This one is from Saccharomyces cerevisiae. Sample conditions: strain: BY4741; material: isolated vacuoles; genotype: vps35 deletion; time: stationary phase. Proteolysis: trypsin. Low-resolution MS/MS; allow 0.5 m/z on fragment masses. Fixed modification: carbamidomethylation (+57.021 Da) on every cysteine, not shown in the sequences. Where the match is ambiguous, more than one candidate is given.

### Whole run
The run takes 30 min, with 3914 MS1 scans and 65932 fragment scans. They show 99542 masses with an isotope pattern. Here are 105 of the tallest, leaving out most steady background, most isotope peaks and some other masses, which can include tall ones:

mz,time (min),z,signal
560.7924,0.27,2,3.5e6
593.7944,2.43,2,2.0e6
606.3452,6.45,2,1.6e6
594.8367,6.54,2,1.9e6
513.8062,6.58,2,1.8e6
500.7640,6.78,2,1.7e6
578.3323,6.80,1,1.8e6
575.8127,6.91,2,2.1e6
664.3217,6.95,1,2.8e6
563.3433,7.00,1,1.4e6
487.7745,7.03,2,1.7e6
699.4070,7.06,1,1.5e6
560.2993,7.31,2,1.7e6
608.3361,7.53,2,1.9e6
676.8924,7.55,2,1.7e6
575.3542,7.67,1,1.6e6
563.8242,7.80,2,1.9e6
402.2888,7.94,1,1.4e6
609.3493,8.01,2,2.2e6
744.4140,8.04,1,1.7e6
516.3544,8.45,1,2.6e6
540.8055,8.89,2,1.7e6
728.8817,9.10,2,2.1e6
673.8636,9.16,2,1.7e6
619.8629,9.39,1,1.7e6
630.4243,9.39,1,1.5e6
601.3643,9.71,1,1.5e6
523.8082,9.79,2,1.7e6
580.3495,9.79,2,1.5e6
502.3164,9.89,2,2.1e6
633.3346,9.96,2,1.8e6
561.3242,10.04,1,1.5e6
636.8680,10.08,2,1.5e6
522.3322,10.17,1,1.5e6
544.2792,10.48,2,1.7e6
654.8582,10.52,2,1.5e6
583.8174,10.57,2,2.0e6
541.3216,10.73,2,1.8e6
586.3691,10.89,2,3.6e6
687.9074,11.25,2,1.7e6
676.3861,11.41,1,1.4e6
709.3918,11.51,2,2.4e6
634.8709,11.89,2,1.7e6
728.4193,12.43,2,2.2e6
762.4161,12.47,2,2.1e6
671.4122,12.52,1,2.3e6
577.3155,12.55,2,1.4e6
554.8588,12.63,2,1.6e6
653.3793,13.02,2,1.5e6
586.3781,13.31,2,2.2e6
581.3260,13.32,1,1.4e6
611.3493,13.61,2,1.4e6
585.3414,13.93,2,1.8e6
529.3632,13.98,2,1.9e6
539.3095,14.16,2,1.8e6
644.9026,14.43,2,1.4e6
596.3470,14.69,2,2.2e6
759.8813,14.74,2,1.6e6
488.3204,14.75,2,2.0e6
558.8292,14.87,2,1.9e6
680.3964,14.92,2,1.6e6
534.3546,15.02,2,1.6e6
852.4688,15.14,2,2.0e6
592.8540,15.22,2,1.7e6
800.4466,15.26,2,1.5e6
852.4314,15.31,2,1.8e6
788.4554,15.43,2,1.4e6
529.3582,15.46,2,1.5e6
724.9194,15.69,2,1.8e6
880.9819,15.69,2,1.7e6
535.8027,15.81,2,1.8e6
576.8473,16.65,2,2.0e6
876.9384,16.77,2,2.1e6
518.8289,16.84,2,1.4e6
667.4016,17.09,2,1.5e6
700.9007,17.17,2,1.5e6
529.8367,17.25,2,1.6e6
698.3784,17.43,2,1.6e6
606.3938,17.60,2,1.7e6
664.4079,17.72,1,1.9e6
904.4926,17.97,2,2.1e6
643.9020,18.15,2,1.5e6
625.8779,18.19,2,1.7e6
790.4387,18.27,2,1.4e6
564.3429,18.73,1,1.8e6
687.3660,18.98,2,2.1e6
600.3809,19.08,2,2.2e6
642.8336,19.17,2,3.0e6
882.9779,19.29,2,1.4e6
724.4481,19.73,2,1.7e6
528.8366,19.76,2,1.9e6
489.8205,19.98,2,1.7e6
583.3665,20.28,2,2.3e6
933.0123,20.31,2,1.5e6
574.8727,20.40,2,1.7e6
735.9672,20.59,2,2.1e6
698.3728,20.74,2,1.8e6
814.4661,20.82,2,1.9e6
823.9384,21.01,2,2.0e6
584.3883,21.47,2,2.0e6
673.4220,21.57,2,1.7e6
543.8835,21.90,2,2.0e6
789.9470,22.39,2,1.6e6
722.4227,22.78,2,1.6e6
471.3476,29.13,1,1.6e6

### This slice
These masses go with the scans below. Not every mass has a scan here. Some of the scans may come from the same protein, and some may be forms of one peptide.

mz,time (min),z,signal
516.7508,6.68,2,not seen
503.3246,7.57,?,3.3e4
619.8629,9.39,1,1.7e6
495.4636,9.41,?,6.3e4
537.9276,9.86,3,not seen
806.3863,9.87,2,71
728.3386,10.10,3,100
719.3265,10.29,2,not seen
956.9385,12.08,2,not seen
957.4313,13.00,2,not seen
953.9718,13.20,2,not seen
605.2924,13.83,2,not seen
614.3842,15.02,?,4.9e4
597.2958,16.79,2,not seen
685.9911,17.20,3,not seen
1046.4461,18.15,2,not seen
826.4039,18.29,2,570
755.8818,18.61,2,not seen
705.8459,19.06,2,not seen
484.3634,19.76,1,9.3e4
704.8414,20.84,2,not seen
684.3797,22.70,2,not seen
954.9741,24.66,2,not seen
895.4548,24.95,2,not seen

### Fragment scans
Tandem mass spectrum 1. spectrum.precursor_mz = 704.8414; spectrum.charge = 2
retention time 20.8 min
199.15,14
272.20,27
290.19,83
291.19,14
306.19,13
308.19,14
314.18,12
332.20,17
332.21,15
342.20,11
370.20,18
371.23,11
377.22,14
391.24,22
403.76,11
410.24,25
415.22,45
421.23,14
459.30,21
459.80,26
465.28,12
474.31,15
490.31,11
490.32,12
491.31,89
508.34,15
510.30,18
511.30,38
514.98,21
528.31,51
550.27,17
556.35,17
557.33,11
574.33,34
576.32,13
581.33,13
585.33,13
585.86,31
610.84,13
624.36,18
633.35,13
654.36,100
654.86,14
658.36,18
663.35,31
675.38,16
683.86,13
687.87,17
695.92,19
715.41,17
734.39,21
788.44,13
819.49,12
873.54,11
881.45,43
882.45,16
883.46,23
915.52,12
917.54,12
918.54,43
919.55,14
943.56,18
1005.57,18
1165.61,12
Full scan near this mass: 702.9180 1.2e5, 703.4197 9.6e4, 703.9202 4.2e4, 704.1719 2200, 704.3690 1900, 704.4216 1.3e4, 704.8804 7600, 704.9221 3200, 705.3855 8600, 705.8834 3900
Proposed peptide: TPESLFALEDMR
Conf.: 0.99
Alternative assignments: -
Protein: Myosin-3 (MYO3, P36006)
Peak assignments: 306.19 (y2 +MR) | 421.23 (y3 +D) | 550.27 (y4 +E) | 663.35 (y5 +L) | 734.39 (y6 +A) | 881.45 (y7 +F) | 654.36 (y11^2) | 199.15 (b2 +TP) | 415.22 (b4 +ES) | 528.31 (b5 +L) | 675.38 (b6 +F) | 510.30 (b5-18) | 695.92 (precursor-18^2) | 882.45 (y7 iso1)

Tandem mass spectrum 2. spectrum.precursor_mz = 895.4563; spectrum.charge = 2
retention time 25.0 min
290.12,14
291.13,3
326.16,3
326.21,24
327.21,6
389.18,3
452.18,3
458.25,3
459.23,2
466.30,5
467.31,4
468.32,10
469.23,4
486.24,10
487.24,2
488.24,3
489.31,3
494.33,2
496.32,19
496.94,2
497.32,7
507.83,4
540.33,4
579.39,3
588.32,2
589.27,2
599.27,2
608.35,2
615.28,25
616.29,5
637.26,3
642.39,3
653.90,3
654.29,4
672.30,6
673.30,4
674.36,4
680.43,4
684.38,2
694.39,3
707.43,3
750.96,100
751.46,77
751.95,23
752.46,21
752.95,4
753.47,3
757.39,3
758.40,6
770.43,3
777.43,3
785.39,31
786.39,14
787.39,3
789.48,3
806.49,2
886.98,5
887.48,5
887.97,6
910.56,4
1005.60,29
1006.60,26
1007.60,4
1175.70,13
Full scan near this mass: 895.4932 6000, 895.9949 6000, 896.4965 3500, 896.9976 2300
Proposed peptide: CQ(deam)PVEGLPLDTLFTAK
Conf.: 0.98
Alternative assignments: -
Protein: Diacylglycerol pyrophosphate phosphatase 1 (DPP1, Q05521)
Peak assignments: 466.30 (y4) | 579.39 (y5 +L) | 680.43 (y6 +T) | 1005.60 (y9 +PLD) | 1175.70 (y11 +GL) | 750.96 (y14^2 +PVE) | 290.12 (b2 +CQ(deam)) | 486.24 (b4 +PV) | 615.28 (b5 +E) | 672.30 (b6 +G) | 785.39 (b7 +L) | 777.43 (y7-18) | 468.32 (b4-18) | 654.29 (b6-18) | 458.25 (a4) | 757.39 (a7) | 487.24 (b4 iso1) | 616.29 (b5 iso1) | 786.39 (b7 iso1)

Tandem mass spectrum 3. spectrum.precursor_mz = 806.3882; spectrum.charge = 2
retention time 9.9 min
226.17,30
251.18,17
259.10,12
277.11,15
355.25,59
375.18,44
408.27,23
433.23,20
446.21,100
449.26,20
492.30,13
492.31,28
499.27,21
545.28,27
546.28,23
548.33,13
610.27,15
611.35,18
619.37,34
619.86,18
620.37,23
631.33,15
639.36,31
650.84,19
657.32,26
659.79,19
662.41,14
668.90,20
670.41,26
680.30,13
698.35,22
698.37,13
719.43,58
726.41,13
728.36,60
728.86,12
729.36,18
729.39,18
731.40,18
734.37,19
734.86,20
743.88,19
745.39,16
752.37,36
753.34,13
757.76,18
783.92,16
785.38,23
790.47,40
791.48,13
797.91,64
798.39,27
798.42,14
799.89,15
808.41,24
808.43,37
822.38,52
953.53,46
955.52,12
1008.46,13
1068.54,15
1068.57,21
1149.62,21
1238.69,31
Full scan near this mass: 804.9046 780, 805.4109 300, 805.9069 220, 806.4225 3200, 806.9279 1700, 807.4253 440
Proposed peptide: CDVAVNYAGGLHHAK
Conf.: 0.99
Alternative assignments: -
Protein: Histone deacetylase RPD3 (RPD3, P32561)
Peak assignments: 355.25 (y3 +HAK) | 492.31 (y4 +H) | 662.41 (y6 +GL) | 719.43 (y7 +G) | 790.47 (y8 +A) | 953.53 (y9 +Y) | 619.37 (y12^2 +AVN) | 668.90 (y13^2 +V) | 726.41 (y14^2 +D) | 375.18 (b3 +CDV) | 446.21 (b4 +A) | 545.28 (b5 +V) | 822.38 (b7 +NY) | 1149.62 (y11-17) | 631.33 (a6) | 791.48 (y8 iso1)

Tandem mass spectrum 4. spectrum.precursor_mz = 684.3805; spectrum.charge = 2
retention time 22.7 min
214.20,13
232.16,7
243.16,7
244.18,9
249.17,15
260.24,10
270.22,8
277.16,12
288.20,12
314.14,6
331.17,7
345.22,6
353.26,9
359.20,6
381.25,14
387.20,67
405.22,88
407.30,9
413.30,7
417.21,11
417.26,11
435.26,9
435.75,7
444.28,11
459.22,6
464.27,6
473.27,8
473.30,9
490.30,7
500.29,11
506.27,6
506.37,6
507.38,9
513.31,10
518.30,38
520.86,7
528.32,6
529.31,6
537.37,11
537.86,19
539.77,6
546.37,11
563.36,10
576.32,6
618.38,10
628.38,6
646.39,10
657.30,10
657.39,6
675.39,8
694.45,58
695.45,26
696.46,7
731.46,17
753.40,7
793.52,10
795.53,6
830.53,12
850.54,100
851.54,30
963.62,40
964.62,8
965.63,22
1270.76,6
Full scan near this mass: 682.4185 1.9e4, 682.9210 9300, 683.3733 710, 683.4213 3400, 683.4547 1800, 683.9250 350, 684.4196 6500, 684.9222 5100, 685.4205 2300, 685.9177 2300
Proposed peptide: EFQLGVTSVFIK
Conf.: 0.99
Alternative assignments: -
Protein: Myosin-3 (MYO3, P36006)
Peak assignments: 260.24 (y2 +IK) | 407.30 (y3 +F) | 506.37 (y4 +V) | 694.45 (y6 +TS) | 793.52 (y7 +V) | 850.54 (y8 +G) | 963.62 (y9 +L) | 546.37 (y10^2 +Q) | 277.16 (b2 +EF) | 405.22 (b3 +Q) | 518.30 (b4 +L) | 243.16 (y2-17) | 576.32 (y5-17) | 473.30 (y9-18^2) | 537.37 (y10-18^2) | 387.20 (b3-18) | 500.29 (b4-18) | 657.30 (b6-17) | 249.17 (a2) | 490.30 (a4) | 646.39 (a6) | 675.39 (precursor-18^2) | 695.45 (y6 iso1) | 851.54 (y8 iso1) | 964.62 (y9 iso1)

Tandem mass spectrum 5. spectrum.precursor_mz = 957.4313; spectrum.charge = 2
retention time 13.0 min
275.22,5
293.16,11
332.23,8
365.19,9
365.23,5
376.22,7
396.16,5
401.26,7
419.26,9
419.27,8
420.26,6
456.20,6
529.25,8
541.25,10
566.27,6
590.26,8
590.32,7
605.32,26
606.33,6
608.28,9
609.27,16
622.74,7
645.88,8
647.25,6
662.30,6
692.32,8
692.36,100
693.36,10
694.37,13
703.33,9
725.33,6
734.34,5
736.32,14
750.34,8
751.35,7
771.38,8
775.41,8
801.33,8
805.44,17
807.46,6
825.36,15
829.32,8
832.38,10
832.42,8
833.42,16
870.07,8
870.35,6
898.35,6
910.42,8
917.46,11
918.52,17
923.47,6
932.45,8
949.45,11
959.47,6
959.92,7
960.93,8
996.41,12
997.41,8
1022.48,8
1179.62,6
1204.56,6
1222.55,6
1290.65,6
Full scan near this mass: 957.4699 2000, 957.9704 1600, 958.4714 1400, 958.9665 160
Proposed peptide: SYNEN(deam)QCVIISGESGAGK
Conf.: 0.60
Alternative assignments: SYNENQ(deam)CVIISGESGAGK (confidence 0.25); SYN(deam)ENQCVIISGESGAGK (confidence 0.05)
Positional isomers that this scan does not fully resolve.
Protein: Myosin-3 (MYO3, P36006) (or a close relative)
Peak assignments, assuming the first: 275.22 (y3 +AGK) | 332.23 (y4 +G) | 419.26 (y5 +S) | 605.32 (y7 +GE) | 692.36 (y8 +S) | 805.44 (y9 +I) | 918.52 (y10 +I) | 775.41 (y15^2) | 832.38 (y16^2 +N) | 365.19 (b3 +SYN) | 609.27 (b5 +EN(deam)) | 996.41 (b8 +QCV) | 1222.55 (b10 +II) | 401.26 (y5-18) | 1204.56 (b10-18) | 606.33 (y7 iso1) | 693.36 (y8 iso1) | 997.41 (b8 iso1)

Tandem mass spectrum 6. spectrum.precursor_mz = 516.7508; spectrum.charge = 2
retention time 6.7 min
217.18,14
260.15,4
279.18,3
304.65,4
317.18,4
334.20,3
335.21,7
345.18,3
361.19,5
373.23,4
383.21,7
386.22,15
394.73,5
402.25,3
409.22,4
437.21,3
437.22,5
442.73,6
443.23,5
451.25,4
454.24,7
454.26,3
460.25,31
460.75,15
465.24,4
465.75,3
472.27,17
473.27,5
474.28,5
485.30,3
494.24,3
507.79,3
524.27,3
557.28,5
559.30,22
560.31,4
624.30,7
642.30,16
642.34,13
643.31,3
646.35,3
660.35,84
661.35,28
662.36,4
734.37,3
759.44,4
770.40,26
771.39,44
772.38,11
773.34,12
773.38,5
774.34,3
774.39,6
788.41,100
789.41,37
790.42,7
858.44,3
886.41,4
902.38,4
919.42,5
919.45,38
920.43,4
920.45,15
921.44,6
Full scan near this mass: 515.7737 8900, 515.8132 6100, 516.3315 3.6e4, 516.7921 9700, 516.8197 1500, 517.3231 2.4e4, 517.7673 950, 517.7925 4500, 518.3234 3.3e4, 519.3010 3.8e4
Proposed peptide: IMQTSHGMK
Conf.: 0.99
Alternative assignments: -
Protein: Myosin-3 (MYO3, P36006)
Peak assignments: 335.21 (y3 +GMK) | 472.27 (y4 +H) | 559.30 (y5 +S) | 660.35 (y6 +T) | 788.41 (y7 +Q) | 394.73 (y7^2) | 919.45 (y8 +M) | 460.25 (y8^2) | 373.23 (b3 +IMQ) | 474.28 (b4 +T) | 886.41 (b8) | 260.15 (y2-18) | 317.18 (y3-18) | 454.24 (y4-18) | 642.30 (y6-18) | 770.40 (y7-18) | 771.39 (y7-17) | 902.38 (y8-17) | 217.18 (a2) | 345.18 (a3) | 858.44 (a8) | 473.27 (y4 iso1) | 560.31 (y5 iso1) | 661.35 (y6 iso1) | 772.38 (y7-17 iso1) | 789.41 (y7 iso1) | 920.43 (y8 iso1)

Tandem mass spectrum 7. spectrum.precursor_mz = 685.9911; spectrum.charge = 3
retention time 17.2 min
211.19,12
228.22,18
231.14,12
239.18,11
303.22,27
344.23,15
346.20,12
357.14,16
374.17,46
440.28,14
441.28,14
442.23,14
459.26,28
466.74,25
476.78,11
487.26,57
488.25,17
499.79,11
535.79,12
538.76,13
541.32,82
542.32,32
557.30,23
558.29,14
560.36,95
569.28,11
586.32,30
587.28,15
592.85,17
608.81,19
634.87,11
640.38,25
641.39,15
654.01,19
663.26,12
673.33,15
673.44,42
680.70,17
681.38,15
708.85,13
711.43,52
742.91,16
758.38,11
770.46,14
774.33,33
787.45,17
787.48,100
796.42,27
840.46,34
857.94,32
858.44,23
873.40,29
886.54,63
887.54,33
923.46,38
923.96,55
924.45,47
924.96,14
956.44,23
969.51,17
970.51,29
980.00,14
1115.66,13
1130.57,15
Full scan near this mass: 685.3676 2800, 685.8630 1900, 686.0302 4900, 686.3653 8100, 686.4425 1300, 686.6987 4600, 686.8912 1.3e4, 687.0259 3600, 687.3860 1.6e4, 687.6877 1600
Proposed peptide: PLMDDSDVTLEEAVTHQR
Conf.: 0.99
Alternative assignments: -
Protein: Diacylglycerol pyrophosphate phosphatase 1 (DPP1, Q05521)
Peak assignments: 303.22 (y2 +QR) | 440.28 (y3 +H) | 541.32 (y4 +T) | 640.38 (y5 +V) | 711.43 (y6 +A) | 840.46 (y7 +E) | 969.51 (y8 +E) | 742.91 (y13^2) | 857.94 (y15^2 +DD) | 923.46 (y16^2 +M) | 980.00 (y17^2 +L) | 654.01 (y17^3) | 211.19 (b2 +PL) | 774.33 (b7) | 873.40 (b8 +V) | 608.81 (b11^2 +TLE) | 673.44 (b12^2 +E) | 708.85 (b13^2 +A) | 758.38 (b14^2 +V) | 956.44 (b9-18) | 542.32 (y4 iso1)

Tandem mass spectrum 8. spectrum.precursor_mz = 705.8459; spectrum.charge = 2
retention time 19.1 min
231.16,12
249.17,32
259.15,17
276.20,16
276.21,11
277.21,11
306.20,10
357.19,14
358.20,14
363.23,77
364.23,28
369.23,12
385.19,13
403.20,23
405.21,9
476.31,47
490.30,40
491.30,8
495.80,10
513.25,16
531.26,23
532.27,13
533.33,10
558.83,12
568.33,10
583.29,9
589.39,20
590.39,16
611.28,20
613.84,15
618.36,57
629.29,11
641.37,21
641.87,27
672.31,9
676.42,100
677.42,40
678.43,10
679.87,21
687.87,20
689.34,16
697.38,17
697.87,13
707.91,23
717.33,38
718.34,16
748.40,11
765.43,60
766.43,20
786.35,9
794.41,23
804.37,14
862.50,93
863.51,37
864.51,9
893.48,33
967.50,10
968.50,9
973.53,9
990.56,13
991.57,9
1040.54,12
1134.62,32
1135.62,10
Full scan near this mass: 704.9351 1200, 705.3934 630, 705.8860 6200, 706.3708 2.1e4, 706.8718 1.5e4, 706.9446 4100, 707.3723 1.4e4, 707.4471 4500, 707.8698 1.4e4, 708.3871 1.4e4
Proposed peptide: EFGSQWSLISEK
Conf.: 0.99
Alternative assignments: -
Protein: Probable DNA-binding protein SNT1 (SNT1, P25357)
Peak assignments: 276.20 (y2 +EK) | 363.23 (y3 +S) | 476.31 (y4 +I) | 589.39 (y5 +L) | 676.42 (y6 +S) | 862.50 (y7 +W) | 990.56 (y8 +Q) | 495.80 (y8^2) | 1134.62 (y10 +GS) | 641.37 (y11^2 +F) | 973.53 (y8-17) | 403.20 (b4-18) | 531.26 (b5-18) | 717.33 (b6-18) | 804.37 (b7-18) | 249.17 (a2) | 306.20 (a3) | 794.41 (a7) | 259.15 (b2-18 or y2-17) | 677.42 (y6 iso1) | 863.51 (y7 iso1) | 991.57 (y8 iso1)

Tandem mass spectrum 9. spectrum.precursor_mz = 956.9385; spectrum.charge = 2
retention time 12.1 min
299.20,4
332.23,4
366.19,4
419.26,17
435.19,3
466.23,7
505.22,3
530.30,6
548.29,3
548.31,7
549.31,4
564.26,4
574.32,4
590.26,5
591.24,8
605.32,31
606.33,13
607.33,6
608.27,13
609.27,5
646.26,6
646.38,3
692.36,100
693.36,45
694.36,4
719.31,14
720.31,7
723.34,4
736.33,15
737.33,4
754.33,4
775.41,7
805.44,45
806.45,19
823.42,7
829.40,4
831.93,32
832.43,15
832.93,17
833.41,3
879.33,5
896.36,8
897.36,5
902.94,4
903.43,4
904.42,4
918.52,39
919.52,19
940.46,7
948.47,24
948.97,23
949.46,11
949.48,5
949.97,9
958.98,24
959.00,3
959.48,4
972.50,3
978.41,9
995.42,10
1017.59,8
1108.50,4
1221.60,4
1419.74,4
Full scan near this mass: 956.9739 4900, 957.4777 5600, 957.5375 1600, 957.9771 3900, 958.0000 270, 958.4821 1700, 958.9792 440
Proposed peptide: SYNENQCVIISGESGAGK
Conf.: 0.99
Alternative assignments: -
Protein: Myosin-3 (MYO3, P36006) (or a close relative)
Peak assignments: 332.23 (y4) | 419.26 (y5 +S) | 548.31 (y6 +E) | 605.32 (y7 +G) | 692.36 (y8 +S) | 805.44 (y9 +I) | 918.52 (y10 +I) | 1017.59 (y11 +V) | 1419.74 (y14 +NQC) | 831.93 (y16^2 +NE) | 608.27 (b5) | 736.33 (b6 +Q) | 896.36 (b7 +C) | 995.42 (b8 +V) | 1108.50 (b9 +I) | 1221.60 (b10 +I) | 530.30 (y6-18) | 590.26 (b5-18) | 591.24 (b5-17) | 719.31 (b6-17) | 879.33 (b7-17) | 978.41 (b8-17) | 466.23 (a4) | 606.33 (y7 iso1) | 609.27 (b5 iso1) | 693.36 (y8 iso1) | 720.31 (b6-17 iso1) | 737.33 (b6 iso1) | 806.45 (y9 iso1) | 897.36 (b7 iso1) | 919.52 (y10 iso1)

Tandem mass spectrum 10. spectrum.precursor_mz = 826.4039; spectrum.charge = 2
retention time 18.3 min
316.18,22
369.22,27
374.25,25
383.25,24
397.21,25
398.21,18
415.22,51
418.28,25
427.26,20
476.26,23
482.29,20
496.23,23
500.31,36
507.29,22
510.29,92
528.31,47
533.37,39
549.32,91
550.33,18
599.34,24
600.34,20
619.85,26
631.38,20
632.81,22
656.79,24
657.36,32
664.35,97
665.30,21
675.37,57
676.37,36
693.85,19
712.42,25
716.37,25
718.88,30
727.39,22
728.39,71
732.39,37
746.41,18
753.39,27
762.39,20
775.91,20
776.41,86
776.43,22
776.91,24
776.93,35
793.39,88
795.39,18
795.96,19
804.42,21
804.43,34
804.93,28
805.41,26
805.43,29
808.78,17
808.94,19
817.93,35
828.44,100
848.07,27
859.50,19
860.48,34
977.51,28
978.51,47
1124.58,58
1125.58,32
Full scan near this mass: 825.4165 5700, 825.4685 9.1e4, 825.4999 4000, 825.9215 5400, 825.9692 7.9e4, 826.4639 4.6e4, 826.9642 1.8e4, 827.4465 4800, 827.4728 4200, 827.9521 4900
Against scan 1, the neutral mass is about 243.12 Da heavier. Shared peaks include scan 1's b4, b5 and b6. Moved by the same mass: scan 1's y2 to 549.32 (y4 here), y3 to 664.35 (y5 here), y4 to 793.39 (y6 here), y6 to 977.51 (y8 here), y7 to 1124.58 (y9 here).
Proposed peptide: TPESLFALEDMRDK
Conf.: 0.99
Alternative assignments: -
Protein: Myosin-3 (MYO3, P36006)
Peak assignments: 418.28 (y3 +RDK) | 549.32 (y4 +M) | 664.35 (y5 +D) | 793.39 (y6 +E) | 977.51 (y8 +AL) | 1124.58 (y9 +F) | 727.39 (y12^2 +ESL) | 775.91 (y13^2 +P) | 415.22 (b4) | 528.31 (b5 +L) | 675.37 (b6 +F) | 746.41 (b7 +A) | 859.50 (b8 +L) | 397.21 (b4-18) | 510.29 (b5-18) | 657.36 (b6-18) | 728.39 (b7-18) | 500.31 (a5) | 550.33 (y4 iso1) | 665.30 (y5 iso1) | 1125.58 (y9 iso1)

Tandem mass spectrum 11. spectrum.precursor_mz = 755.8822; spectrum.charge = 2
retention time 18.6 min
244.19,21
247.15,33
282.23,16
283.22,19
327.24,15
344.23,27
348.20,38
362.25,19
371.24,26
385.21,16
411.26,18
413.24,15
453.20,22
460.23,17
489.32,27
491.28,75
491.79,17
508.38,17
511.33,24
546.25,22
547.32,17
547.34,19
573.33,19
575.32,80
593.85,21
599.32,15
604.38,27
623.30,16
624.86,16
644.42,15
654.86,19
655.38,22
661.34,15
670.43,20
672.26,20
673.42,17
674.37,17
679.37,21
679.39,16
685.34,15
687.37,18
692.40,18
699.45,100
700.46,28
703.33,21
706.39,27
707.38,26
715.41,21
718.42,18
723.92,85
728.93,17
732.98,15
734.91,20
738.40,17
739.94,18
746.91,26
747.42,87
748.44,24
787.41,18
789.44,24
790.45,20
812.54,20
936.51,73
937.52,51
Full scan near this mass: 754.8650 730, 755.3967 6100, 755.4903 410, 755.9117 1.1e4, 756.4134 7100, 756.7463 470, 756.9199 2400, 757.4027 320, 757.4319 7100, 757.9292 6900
Proposed peptide: VM(ox)TNIFANLENTK
Conf.: 0.99
Alternative assignments: -
Protein: Histone deacetylase RPD3 (RPD3, P32561)
Peak assignments: 362.25 (y3 +NTK) | 491.28 (y4 +E) | 604.38 (y5 +L) | 718.42 (y6 +N) | 789.44 (y7 +A) | 936.51 (y8 +F) | 706.39 (y12^2) | 247.15 (b2 +VM(ox)) | 348.20 (b3 +T) | 575.32 (b5 +NI) | 344.23 (y3-18) | 746.91 (precursor-18^2) | 937.52 (y8 iso1)

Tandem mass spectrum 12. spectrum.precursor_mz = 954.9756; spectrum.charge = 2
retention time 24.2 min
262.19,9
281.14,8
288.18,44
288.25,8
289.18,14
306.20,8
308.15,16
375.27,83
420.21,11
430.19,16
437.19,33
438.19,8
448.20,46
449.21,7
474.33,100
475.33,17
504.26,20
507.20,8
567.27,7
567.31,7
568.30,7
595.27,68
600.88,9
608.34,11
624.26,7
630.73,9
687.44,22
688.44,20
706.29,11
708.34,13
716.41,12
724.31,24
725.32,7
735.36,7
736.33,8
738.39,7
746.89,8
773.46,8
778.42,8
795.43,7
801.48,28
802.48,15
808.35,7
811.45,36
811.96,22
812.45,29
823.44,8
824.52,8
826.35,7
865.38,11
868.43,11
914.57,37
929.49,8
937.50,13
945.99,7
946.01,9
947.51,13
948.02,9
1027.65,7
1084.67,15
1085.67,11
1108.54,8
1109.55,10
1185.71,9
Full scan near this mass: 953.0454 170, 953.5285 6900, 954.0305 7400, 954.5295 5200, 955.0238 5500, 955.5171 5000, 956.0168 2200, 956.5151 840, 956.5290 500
Proposed peptide: TWCFETGLLNNVVLDK
Conf.: 0.99
Alternative assignments: -
Protein: Histone deacetylase RPD3 (RPD3, P32561)
Peak assignments: 262.19 (y2 +DK) | 375.27 (y3 +L) | 474.33 (y4 +V) | 687.44 (y6 +NV) | 801.48 (y7 +N) | 914.57 (y8 +L) | 1027.65 (y9 +L) | 1084.67 (y10 +G) | 1185.71 (y11 +T) | 811.45 (y14^2 +CFE) | 288.18 (b2 +TW) | 448.20 (b3 +C) | 595.27 (b4 +F) | 724.31 (b5 +E) | 1108.54 (b9) | 430.19 (b3-18) | 706.29 (b5-18) | 808.35 (b6-17) | 420.21 (a3) | 567.27 (a4) | 946.01 (precursor-18^2) | 449.21 (b3 iso1) | 475.33 (y4 iso1) | 725.32 (b5 iso1) | 802.48 (y7 iso1) | 1085.67 (y10 iso1)

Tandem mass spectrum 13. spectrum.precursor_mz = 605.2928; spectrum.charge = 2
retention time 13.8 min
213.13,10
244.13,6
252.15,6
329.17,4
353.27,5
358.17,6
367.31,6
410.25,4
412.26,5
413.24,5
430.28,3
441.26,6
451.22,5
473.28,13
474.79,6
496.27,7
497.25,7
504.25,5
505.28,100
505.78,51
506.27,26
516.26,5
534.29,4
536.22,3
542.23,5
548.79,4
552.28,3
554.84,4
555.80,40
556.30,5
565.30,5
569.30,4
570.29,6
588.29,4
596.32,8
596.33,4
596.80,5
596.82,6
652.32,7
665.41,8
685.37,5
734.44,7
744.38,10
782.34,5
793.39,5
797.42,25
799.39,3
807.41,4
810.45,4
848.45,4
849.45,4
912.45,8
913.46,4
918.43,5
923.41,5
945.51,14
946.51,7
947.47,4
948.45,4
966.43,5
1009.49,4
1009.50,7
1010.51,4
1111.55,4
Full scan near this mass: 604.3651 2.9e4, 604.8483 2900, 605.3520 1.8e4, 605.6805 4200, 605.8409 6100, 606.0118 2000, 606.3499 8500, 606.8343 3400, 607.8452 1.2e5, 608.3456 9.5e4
Proposed peptide: VTPDNLEM(ox)FK
Conf.: 0.98
Alternative assignments: -
Protein: Histone deacetylase RPD3 (RPD3, P32561)
Peak assignments: 441.26 (y3 +M(ox)FK) | 570.29 (y4 +E) | 797.42 (y6 +NL) | 912.45 (y7 +D) | 1009.50 (y8 +P) | 505.28 (y8^2) | 555.80 (y9^2 +T) | 413.24 (b4) | 552.28 (y4-18) | 665.41 (y5-18) | 596.32 (precursor-18^2) | 913.46 (y7 iso1) | 1010.51 (y8 iso1)

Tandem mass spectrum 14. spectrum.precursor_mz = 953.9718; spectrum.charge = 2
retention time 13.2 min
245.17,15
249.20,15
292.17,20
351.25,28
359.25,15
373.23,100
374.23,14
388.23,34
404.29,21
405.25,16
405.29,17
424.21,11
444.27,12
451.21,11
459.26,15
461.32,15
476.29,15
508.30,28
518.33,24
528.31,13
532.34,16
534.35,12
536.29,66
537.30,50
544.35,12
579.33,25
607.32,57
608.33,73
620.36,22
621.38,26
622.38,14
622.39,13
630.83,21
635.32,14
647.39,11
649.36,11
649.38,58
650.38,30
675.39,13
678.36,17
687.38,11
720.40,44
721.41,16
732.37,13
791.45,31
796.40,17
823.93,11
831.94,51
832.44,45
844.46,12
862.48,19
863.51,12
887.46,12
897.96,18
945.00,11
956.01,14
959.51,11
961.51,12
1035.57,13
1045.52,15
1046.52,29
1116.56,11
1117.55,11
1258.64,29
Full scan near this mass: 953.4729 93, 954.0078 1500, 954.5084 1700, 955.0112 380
Proposed peptide: IMQYIAAASNSHSESIGK
Conf.: 0.99
Alternative assignments: -
Protein: Myosin-3 (MYO3, P36006)
Peak assignments: 404.29 (y4) | 620.36 (y6 +SE) | 1045.52 (y10) | 1116.56 (y11 +A) | 1258.64 (y13 +AA) | 831.94 (y16^2 +QYI) | 245.17 (b2 +IM) | 373.23 (b3 +Q) | 536.29 (b4 +Y) | 649.38 (b5 +I) | 720.40 (b6 +A) | 791.45 (b7 +A) | 862.48 (b8 +A) | 518.33 (b4-18) | 1046.52 (b10-17) | 508.30 (a4) | 621.38 (a5) | 1035.57 (a10) | 844.46 (y8 or b8-18) | 945.00 (precursor-18^2) | 374.23 (b3 iso1) | 650.38 (b5 iso1) | 721.41 (b6 iso1) | 863.51 (b8 iso1)

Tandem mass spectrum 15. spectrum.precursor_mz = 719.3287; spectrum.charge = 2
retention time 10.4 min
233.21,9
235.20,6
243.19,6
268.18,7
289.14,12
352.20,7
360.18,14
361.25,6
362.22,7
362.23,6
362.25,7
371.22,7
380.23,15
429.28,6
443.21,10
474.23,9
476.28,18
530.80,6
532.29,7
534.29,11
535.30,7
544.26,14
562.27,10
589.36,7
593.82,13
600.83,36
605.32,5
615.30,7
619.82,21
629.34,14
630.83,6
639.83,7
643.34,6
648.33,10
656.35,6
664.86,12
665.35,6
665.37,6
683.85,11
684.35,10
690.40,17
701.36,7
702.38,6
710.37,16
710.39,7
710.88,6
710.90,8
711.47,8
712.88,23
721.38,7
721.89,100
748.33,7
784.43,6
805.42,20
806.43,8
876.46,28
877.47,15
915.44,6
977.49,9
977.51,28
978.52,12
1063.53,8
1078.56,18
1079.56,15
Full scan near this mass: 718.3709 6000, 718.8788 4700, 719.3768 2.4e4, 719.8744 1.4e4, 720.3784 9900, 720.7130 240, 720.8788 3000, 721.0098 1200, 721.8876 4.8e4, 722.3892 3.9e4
Proposed peptide: AAGCTTADTIDDVK
Conf.: 0.99
Alternative assignments: -
Protein: Myosin-3 (MYO3, P36006)
Peak assignments: 361.25 (y3 +DVK) | 476.28 (y4 +D) | 589.36 (y5 +I) | 690.40 (y6 +T) | 805.42 (y7 +D) | 876.46 (y8 +A) | 977.51 (y9 +T) | 1078.56 (y10 +T) | 619.82 (y11^2 +C) | 648.33 (y12^2 +G) | 683.85 (y13^2 +A) | 360.18 (b4) | 562.27 (b6 +TT) | 748.33 (b8 +AD) | 443.21 (b5-18) | 544.26 (b6-18) | 615.30 (b7-18) | 534.29 (a6) | 605.32 (a7) | 710.37 (precursor-18^2) | 806.43 (y7 iso1) | 877.47 (y8 iso1) | 978.52 (y9 iso1) | 1079.56 (y10 iso1)

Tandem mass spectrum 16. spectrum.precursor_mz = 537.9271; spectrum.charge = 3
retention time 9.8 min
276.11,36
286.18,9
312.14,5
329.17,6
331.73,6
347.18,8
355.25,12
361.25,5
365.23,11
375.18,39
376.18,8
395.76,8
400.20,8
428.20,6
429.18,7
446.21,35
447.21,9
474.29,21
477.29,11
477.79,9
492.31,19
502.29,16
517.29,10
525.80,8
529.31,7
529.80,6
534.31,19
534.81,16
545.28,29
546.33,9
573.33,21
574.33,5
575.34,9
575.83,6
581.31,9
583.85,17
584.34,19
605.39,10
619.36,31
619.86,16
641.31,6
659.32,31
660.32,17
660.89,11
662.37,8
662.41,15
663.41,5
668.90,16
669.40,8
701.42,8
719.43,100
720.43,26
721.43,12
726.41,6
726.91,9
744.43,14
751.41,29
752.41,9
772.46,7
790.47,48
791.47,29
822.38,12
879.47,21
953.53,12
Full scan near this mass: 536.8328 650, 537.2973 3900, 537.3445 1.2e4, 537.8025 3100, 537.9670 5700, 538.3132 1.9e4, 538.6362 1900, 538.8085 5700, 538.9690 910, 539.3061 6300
The same neutral mass as scan 3, in a different charge state and at about the same time. Shared peaks include that scan's y4, y6, y7, y8, y9, y12^2, y13^2 and y14^2.
Proposed peptide: CDVAVNYAGGLHHAK
Conf.: 0.99
Alternative assignments: -
Protein: Histone deacetylase RPD3 (RPD3, P32561)
Peak assignments: 355.25 (y3 +HAK) | 492.31 (y4 +H) | 605.39 (y5 +L) | 662.41 (y6 +G) | 331.73 (y6^2) | 719.43 (y7 +G) | 790.47 (y8 +A) | 395.76 (y8^2) | 953.53 (y9 +Y) | 477.29 (y9^2) | 534.31 (y10^2 +N) | 583.85 (y11^2 +V) | 619.36 (y12^2 +A) | 668.90 (y13^2 +V) | 726.41 (y14^2 +D) | 276.11 (b2 +CD) | 375.18 (b3 +V) | 446.21 (b4 +A) | 545.28 (b5 +V) | 659.32 (b6 +N) | 822.38 (b7 +Y) | 474.29 (y4-18) | 428.20 (b4-18) | 641.31 (b6-18) | 347.18 (a3) | 517.29 (a5) | 376.18 (b3 iso1) | 546.33 (b5 iso1) | 660.32 (b6 iso1) | 663.41 (y6 iso1) | 720.43 (y7 iso1) | 791.47 (y8 iso1)

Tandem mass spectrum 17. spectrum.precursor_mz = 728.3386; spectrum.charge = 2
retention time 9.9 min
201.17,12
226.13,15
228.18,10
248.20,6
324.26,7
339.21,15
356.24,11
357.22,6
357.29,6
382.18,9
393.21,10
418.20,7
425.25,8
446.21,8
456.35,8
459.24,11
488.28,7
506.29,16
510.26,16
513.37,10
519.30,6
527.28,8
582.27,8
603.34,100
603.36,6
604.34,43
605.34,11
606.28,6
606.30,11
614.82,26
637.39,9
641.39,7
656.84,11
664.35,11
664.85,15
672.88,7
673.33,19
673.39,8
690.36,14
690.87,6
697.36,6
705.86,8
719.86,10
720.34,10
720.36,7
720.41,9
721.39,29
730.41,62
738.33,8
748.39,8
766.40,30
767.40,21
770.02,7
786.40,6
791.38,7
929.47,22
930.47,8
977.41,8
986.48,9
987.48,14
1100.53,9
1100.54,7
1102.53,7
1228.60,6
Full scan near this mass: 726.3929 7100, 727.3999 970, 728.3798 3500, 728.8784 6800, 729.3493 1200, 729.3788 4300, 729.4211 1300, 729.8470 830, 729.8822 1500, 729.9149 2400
Proposed peptide: GAVQNGYYPEETK
Conf.: 0.99
Alternative assignments: -
Protein: Probable DNA-binding protein SNT1 (SNT1, P25357)
Peak assignments: 248.20 (y2 +TK) | 506.29 (y4 +EE) | 603.34 (y5 +P) | 766.40 (y6 +Y) | 929.47 (y7 +Y) | 986.48 (y8 +G) | 1100.53 (y9 +N) | 1228.60 (y10 +Q) | 614.82 (y10^2) | 664.35 (y11^2 +V) | 228.18 (b3 +GAV) | 356.24 (b4 +Q) | 527.28 (b6 +NG) | 690.36 (b7 +Y) | 488.28 (y4-18) | 748.39 (y6-18) | 690.87 (y12-18^2) | 339.21 (b4-17) | 510.26 (b6-17) | 673.33 (b7-17) | 930.47 (y7 iso1)

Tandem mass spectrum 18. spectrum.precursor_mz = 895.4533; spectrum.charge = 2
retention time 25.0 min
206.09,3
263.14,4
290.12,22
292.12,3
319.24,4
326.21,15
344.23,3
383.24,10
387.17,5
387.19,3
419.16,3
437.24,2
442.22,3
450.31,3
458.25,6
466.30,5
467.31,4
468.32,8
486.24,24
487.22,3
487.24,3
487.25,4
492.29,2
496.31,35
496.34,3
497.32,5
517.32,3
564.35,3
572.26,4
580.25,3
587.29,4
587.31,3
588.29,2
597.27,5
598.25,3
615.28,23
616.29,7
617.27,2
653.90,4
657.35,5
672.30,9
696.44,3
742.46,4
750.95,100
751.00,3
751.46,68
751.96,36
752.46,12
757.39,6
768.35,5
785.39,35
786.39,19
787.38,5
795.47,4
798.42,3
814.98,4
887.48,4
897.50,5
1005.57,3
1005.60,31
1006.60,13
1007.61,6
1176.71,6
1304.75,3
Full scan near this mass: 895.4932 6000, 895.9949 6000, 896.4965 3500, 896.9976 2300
The same precursor as scan 2 and at about the same time. The peaks in common include that scan's b2, b4, b5, b6, b7, y4, y9 and y14^2.
Proposed peptide: CQ(deam)PVEGLPLDTLFTAK
Conf.: 0.99
Alternative assignments: -
Protein: Diacylglycerol pyrophosphate phosphatase 1 (DPP1, Q05521)
Peak assignments: 319.24 (y3 +TAK) | 466.30 (y4 +F) | 795.47 (y7 +DTL) | 1005.60 (y9 +PL) | 1304.75 (y12 +EGL) | 750.95 (y14^2 +PV) | 290.12 (b2 +CQ(deam)) | 387.17 (b3 +P) | 486.24 (b4 +V) | 615.28 (b5 +E) | 672.30 (b6 +G) | 785.39 (b7 +L) | 468.32 (b4-18) | 597.27 (b5-18) | 768.35 (b7-17) | 458.25 (a4) | 587.29 (a5) | 757.39 (a7) | 487.22 (b4 iso1) | 616.29 (b5 iso1) | 786.39 (b7 iso1) | 1006.60 (y9 iso1)

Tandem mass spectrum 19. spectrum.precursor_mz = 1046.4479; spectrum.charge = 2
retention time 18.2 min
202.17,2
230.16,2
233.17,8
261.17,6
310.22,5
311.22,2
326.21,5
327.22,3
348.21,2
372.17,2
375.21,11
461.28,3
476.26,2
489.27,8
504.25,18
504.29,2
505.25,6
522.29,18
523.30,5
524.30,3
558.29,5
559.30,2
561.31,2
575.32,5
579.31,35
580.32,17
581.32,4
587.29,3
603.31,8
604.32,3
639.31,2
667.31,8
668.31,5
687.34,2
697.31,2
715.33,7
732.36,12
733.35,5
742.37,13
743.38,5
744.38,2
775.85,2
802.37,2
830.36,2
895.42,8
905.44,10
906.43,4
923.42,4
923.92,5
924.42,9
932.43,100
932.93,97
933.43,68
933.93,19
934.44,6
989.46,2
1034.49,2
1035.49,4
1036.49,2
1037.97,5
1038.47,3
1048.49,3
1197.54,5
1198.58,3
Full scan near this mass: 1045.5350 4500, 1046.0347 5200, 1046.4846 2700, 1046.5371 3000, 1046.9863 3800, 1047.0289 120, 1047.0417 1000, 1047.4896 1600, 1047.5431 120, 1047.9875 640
Proposed peptide: DLPYNEYYEYYGPDYK
Conf.: 0.99
Alternative assignments: -
Protein: Histone deacetylase RPD3 (RPD3, P32561)
Peak assignments: 310.22 (y2 +YK) | 522.29 (y4 +PD) | 579.31 (y5 +G) | 742.37 (y6 +Y) | 905.44 (y7 +Y) | 1034.49 (y8 +E) | 1197.54 (y9 +Y) | 932.43 (y14^2) | 326.21 (b3 +DLP) | 489.27 (b4 +Y) | 603.31 (b5 +N) | 732.36 (b6 +E) | 895.42 (b7 +Y) | 504.25 (y4-18) | 923.42 (y14-18^2) | 715.33 (b6-17) | 461.28 (a4) | 575.32 (a5) | 523.30 (y4 iso1) | 580.32 (y5 iso1) | 604.32 (b5 iso1) | 733.35 (b6 iso1) | 743.38 (y6 iso1) | 906.43 (y7 iso1) | 1198.58 (y9 iso1)

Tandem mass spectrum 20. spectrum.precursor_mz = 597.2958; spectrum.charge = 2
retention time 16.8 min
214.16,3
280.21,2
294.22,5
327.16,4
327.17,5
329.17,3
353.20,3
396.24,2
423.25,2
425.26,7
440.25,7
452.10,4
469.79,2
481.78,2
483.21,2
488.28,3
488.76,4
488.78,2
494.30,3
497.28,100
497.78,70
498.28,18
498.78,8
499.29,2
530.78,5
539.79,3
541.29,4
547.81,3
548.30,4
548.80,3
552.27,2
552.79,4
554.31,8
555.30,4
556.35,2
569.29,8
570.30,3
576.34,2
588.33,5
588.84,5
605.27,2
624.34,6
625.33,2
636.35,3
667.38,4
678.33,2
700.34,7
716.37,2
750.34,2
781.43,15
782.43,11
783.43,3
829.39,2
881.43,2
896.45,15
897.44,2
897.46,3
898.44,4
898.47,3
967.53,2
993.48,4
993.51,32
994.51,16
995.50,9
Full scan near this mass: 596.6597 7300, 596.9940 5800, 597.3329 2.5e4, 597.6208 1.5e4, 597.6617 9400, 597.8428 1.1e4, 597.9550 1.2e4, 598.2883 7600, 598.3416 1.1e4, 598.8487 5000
Against scan 13, the neutral mass is about 15.99 Da lighter. Moved by the same mass: scan 13's y3 to 425.26, y4 to 554.31, y6 to 781.43, y7 to 896.45, y8 to 993.51.
Proposed peptide: VTPDNLEMFK
Conf.: 0.99
Alternative assignments: -
Protein: Histone deacetylase RPD3 (RPD3, P32561)
Peak assignments: 294.22 (y2 +FK) | 425.26 (y3 +M) | 554.31 (y4 +E) | 667.38 (y5 +L) | 781.43 (y6 +N) | 896.45 (y7 +D) | 993.51 (y8 +P) | 497.28 (y8^2) | 547.81 (y9^2 +T) | 280.21 (b3-18) | 897.44 (y7 iso1) | 994.51 (y8 iso1)

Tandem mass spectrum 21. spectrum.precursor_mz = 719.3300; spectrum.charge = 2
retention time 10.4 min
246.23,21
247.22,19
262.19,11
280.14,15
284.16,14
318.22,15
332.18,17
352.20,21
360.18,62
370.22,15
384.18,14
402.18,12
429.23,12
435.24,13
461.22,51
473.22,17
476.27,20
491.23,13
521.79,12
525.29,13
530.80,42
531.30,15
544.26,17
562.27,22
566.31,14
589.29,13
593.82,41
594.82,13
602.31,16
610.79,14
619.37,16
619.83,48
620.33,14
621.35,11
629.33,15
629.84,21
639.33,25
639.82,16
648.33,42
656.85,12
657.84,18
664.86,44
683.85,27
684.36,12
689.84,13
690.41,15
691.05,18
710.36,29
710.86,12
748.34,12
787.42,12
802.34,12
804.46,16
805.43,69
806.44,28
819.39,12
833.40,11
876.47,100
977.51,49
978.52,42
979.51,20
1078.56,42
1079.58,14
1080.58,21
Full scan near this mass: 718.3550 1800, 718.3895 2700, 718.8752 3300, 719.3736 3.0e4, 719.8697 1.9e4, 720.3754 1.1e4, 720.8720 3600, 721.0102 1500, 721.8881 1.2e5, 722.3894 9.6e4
Same precursor as scan 15 and at about the same time. The peaks in common include scan 15's y6, y7, y8, y9, y10, y11^2, y12^2 and y13^2.
Proposed peptide: AAGCTTADTIDDVK
Conf.: 0.99
Alternative assignments: -
Protein: Myosin-3 (MYO3, P36006)
Peak assignments: 246.23 (y2 +VK) | 476.27 (y4 +DD) | 589.29 (y5 +I) | 690.41 (y6 +T) | 805.43 (y7 +D) | 876.47 (y8 +A) | 977.51 (y9 +T) | 1078.56 (y10 +T) | 619.83 (y11^2 +C) | 648.33 (y12^2 +G) | 683.85 (y13^2 +A) | 360.18 (b4) | 461.22 (b5 +T) | 562.27 (b6 +T) | 748.34 (b8 +AD) | 787.42 (y7-18) | 544.26 (b6-18) | 332.18 (a4) | 710.36 (precursor-18^2) | 806.44 (y7 iso1) | 1079.58 (y10 iso1)

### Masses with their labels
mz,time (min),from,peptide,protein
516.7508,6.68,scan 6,IMQTSHGMK,MYO3
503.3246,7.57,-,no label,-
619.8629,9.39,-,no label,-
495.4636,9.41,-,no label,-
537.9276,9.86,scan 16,CDVAVNYAGGLHHAK,RPD3
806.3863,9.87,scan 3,CDVAVNYAGGLHHAK,RPD3
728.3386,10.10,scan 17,GAVQNGYYPEETK,SNT1
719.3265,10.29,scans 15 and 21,AAGCTTADTIDDVK,MYO3
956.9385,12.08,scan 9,SYNENQCVIISGESGAGK,MYO3 (or a close relative)
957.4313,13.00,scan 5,SYNEN(deam)QCVIISGESGAGK (site uncertain),MYO3 (or a close relative)
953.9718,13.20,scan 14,IMQYIAAASNSHSESIGK,MYO3
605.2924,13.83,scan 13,VTPDNLEM(ox)FK,RPD3
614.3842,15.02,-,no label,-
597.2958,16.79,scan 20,VTPDNLEMFK,RPD3
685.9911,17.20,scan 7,PLMDDSDVTLEEAVTHQR,DPP1
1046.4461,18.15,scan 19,DLPYNEYYEYYGPDYK,RPD3
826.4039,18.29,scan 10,TPESLFALEDMRDK,MYO3
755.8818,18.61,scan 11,VM(ox)TNIFANLENTK,RPD3
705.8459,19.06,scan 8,EFGSQWSLISEK,SNT1
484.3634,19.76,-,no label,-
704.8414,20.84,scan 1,TPESLFALEDMR,MYO3
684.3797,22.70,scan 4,EFQLGVTSVFIK,MYO3
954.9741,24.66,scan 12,TWCFETGLLNNVVLDK,RPD3
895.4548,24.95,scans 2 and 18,CQ(deam)PVEGLPLDTLFTAK,DPP1

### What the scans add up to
- Scans 1, 4, 5, 6, 9, 10, 14, 15 and 21: 7 peptides of Myosin-3 (MYO3, P36006). These scans cover residues 118-135, 142-159, 258-271, 346-354 and 691-716 of its 1272 residues. 1 of the peptides could also come from a close relative.
- Scans 2, 7 and 18: 2 peptides of Diacylglycerol pyrophosphate phosphatase 1 (DPP1, Q05521). These scans cover residues 132-147 and 258-275 of its 289 residues.
- Scans 3, 11, 12, 13, 16, 19 and 20: 5 peptides of Histone deacetylase RPD3 (RPD3, P32561). These scans cover residues 89-98, 139-153, 321-352 and 372-384 of its 433 residues.
- Scans 8 and 17: 2 peptides of Probable DNA-binding protein SNT1 (SNT1, P25357). These scans cover residues 854-866 and 906-917 of its 1226 residues.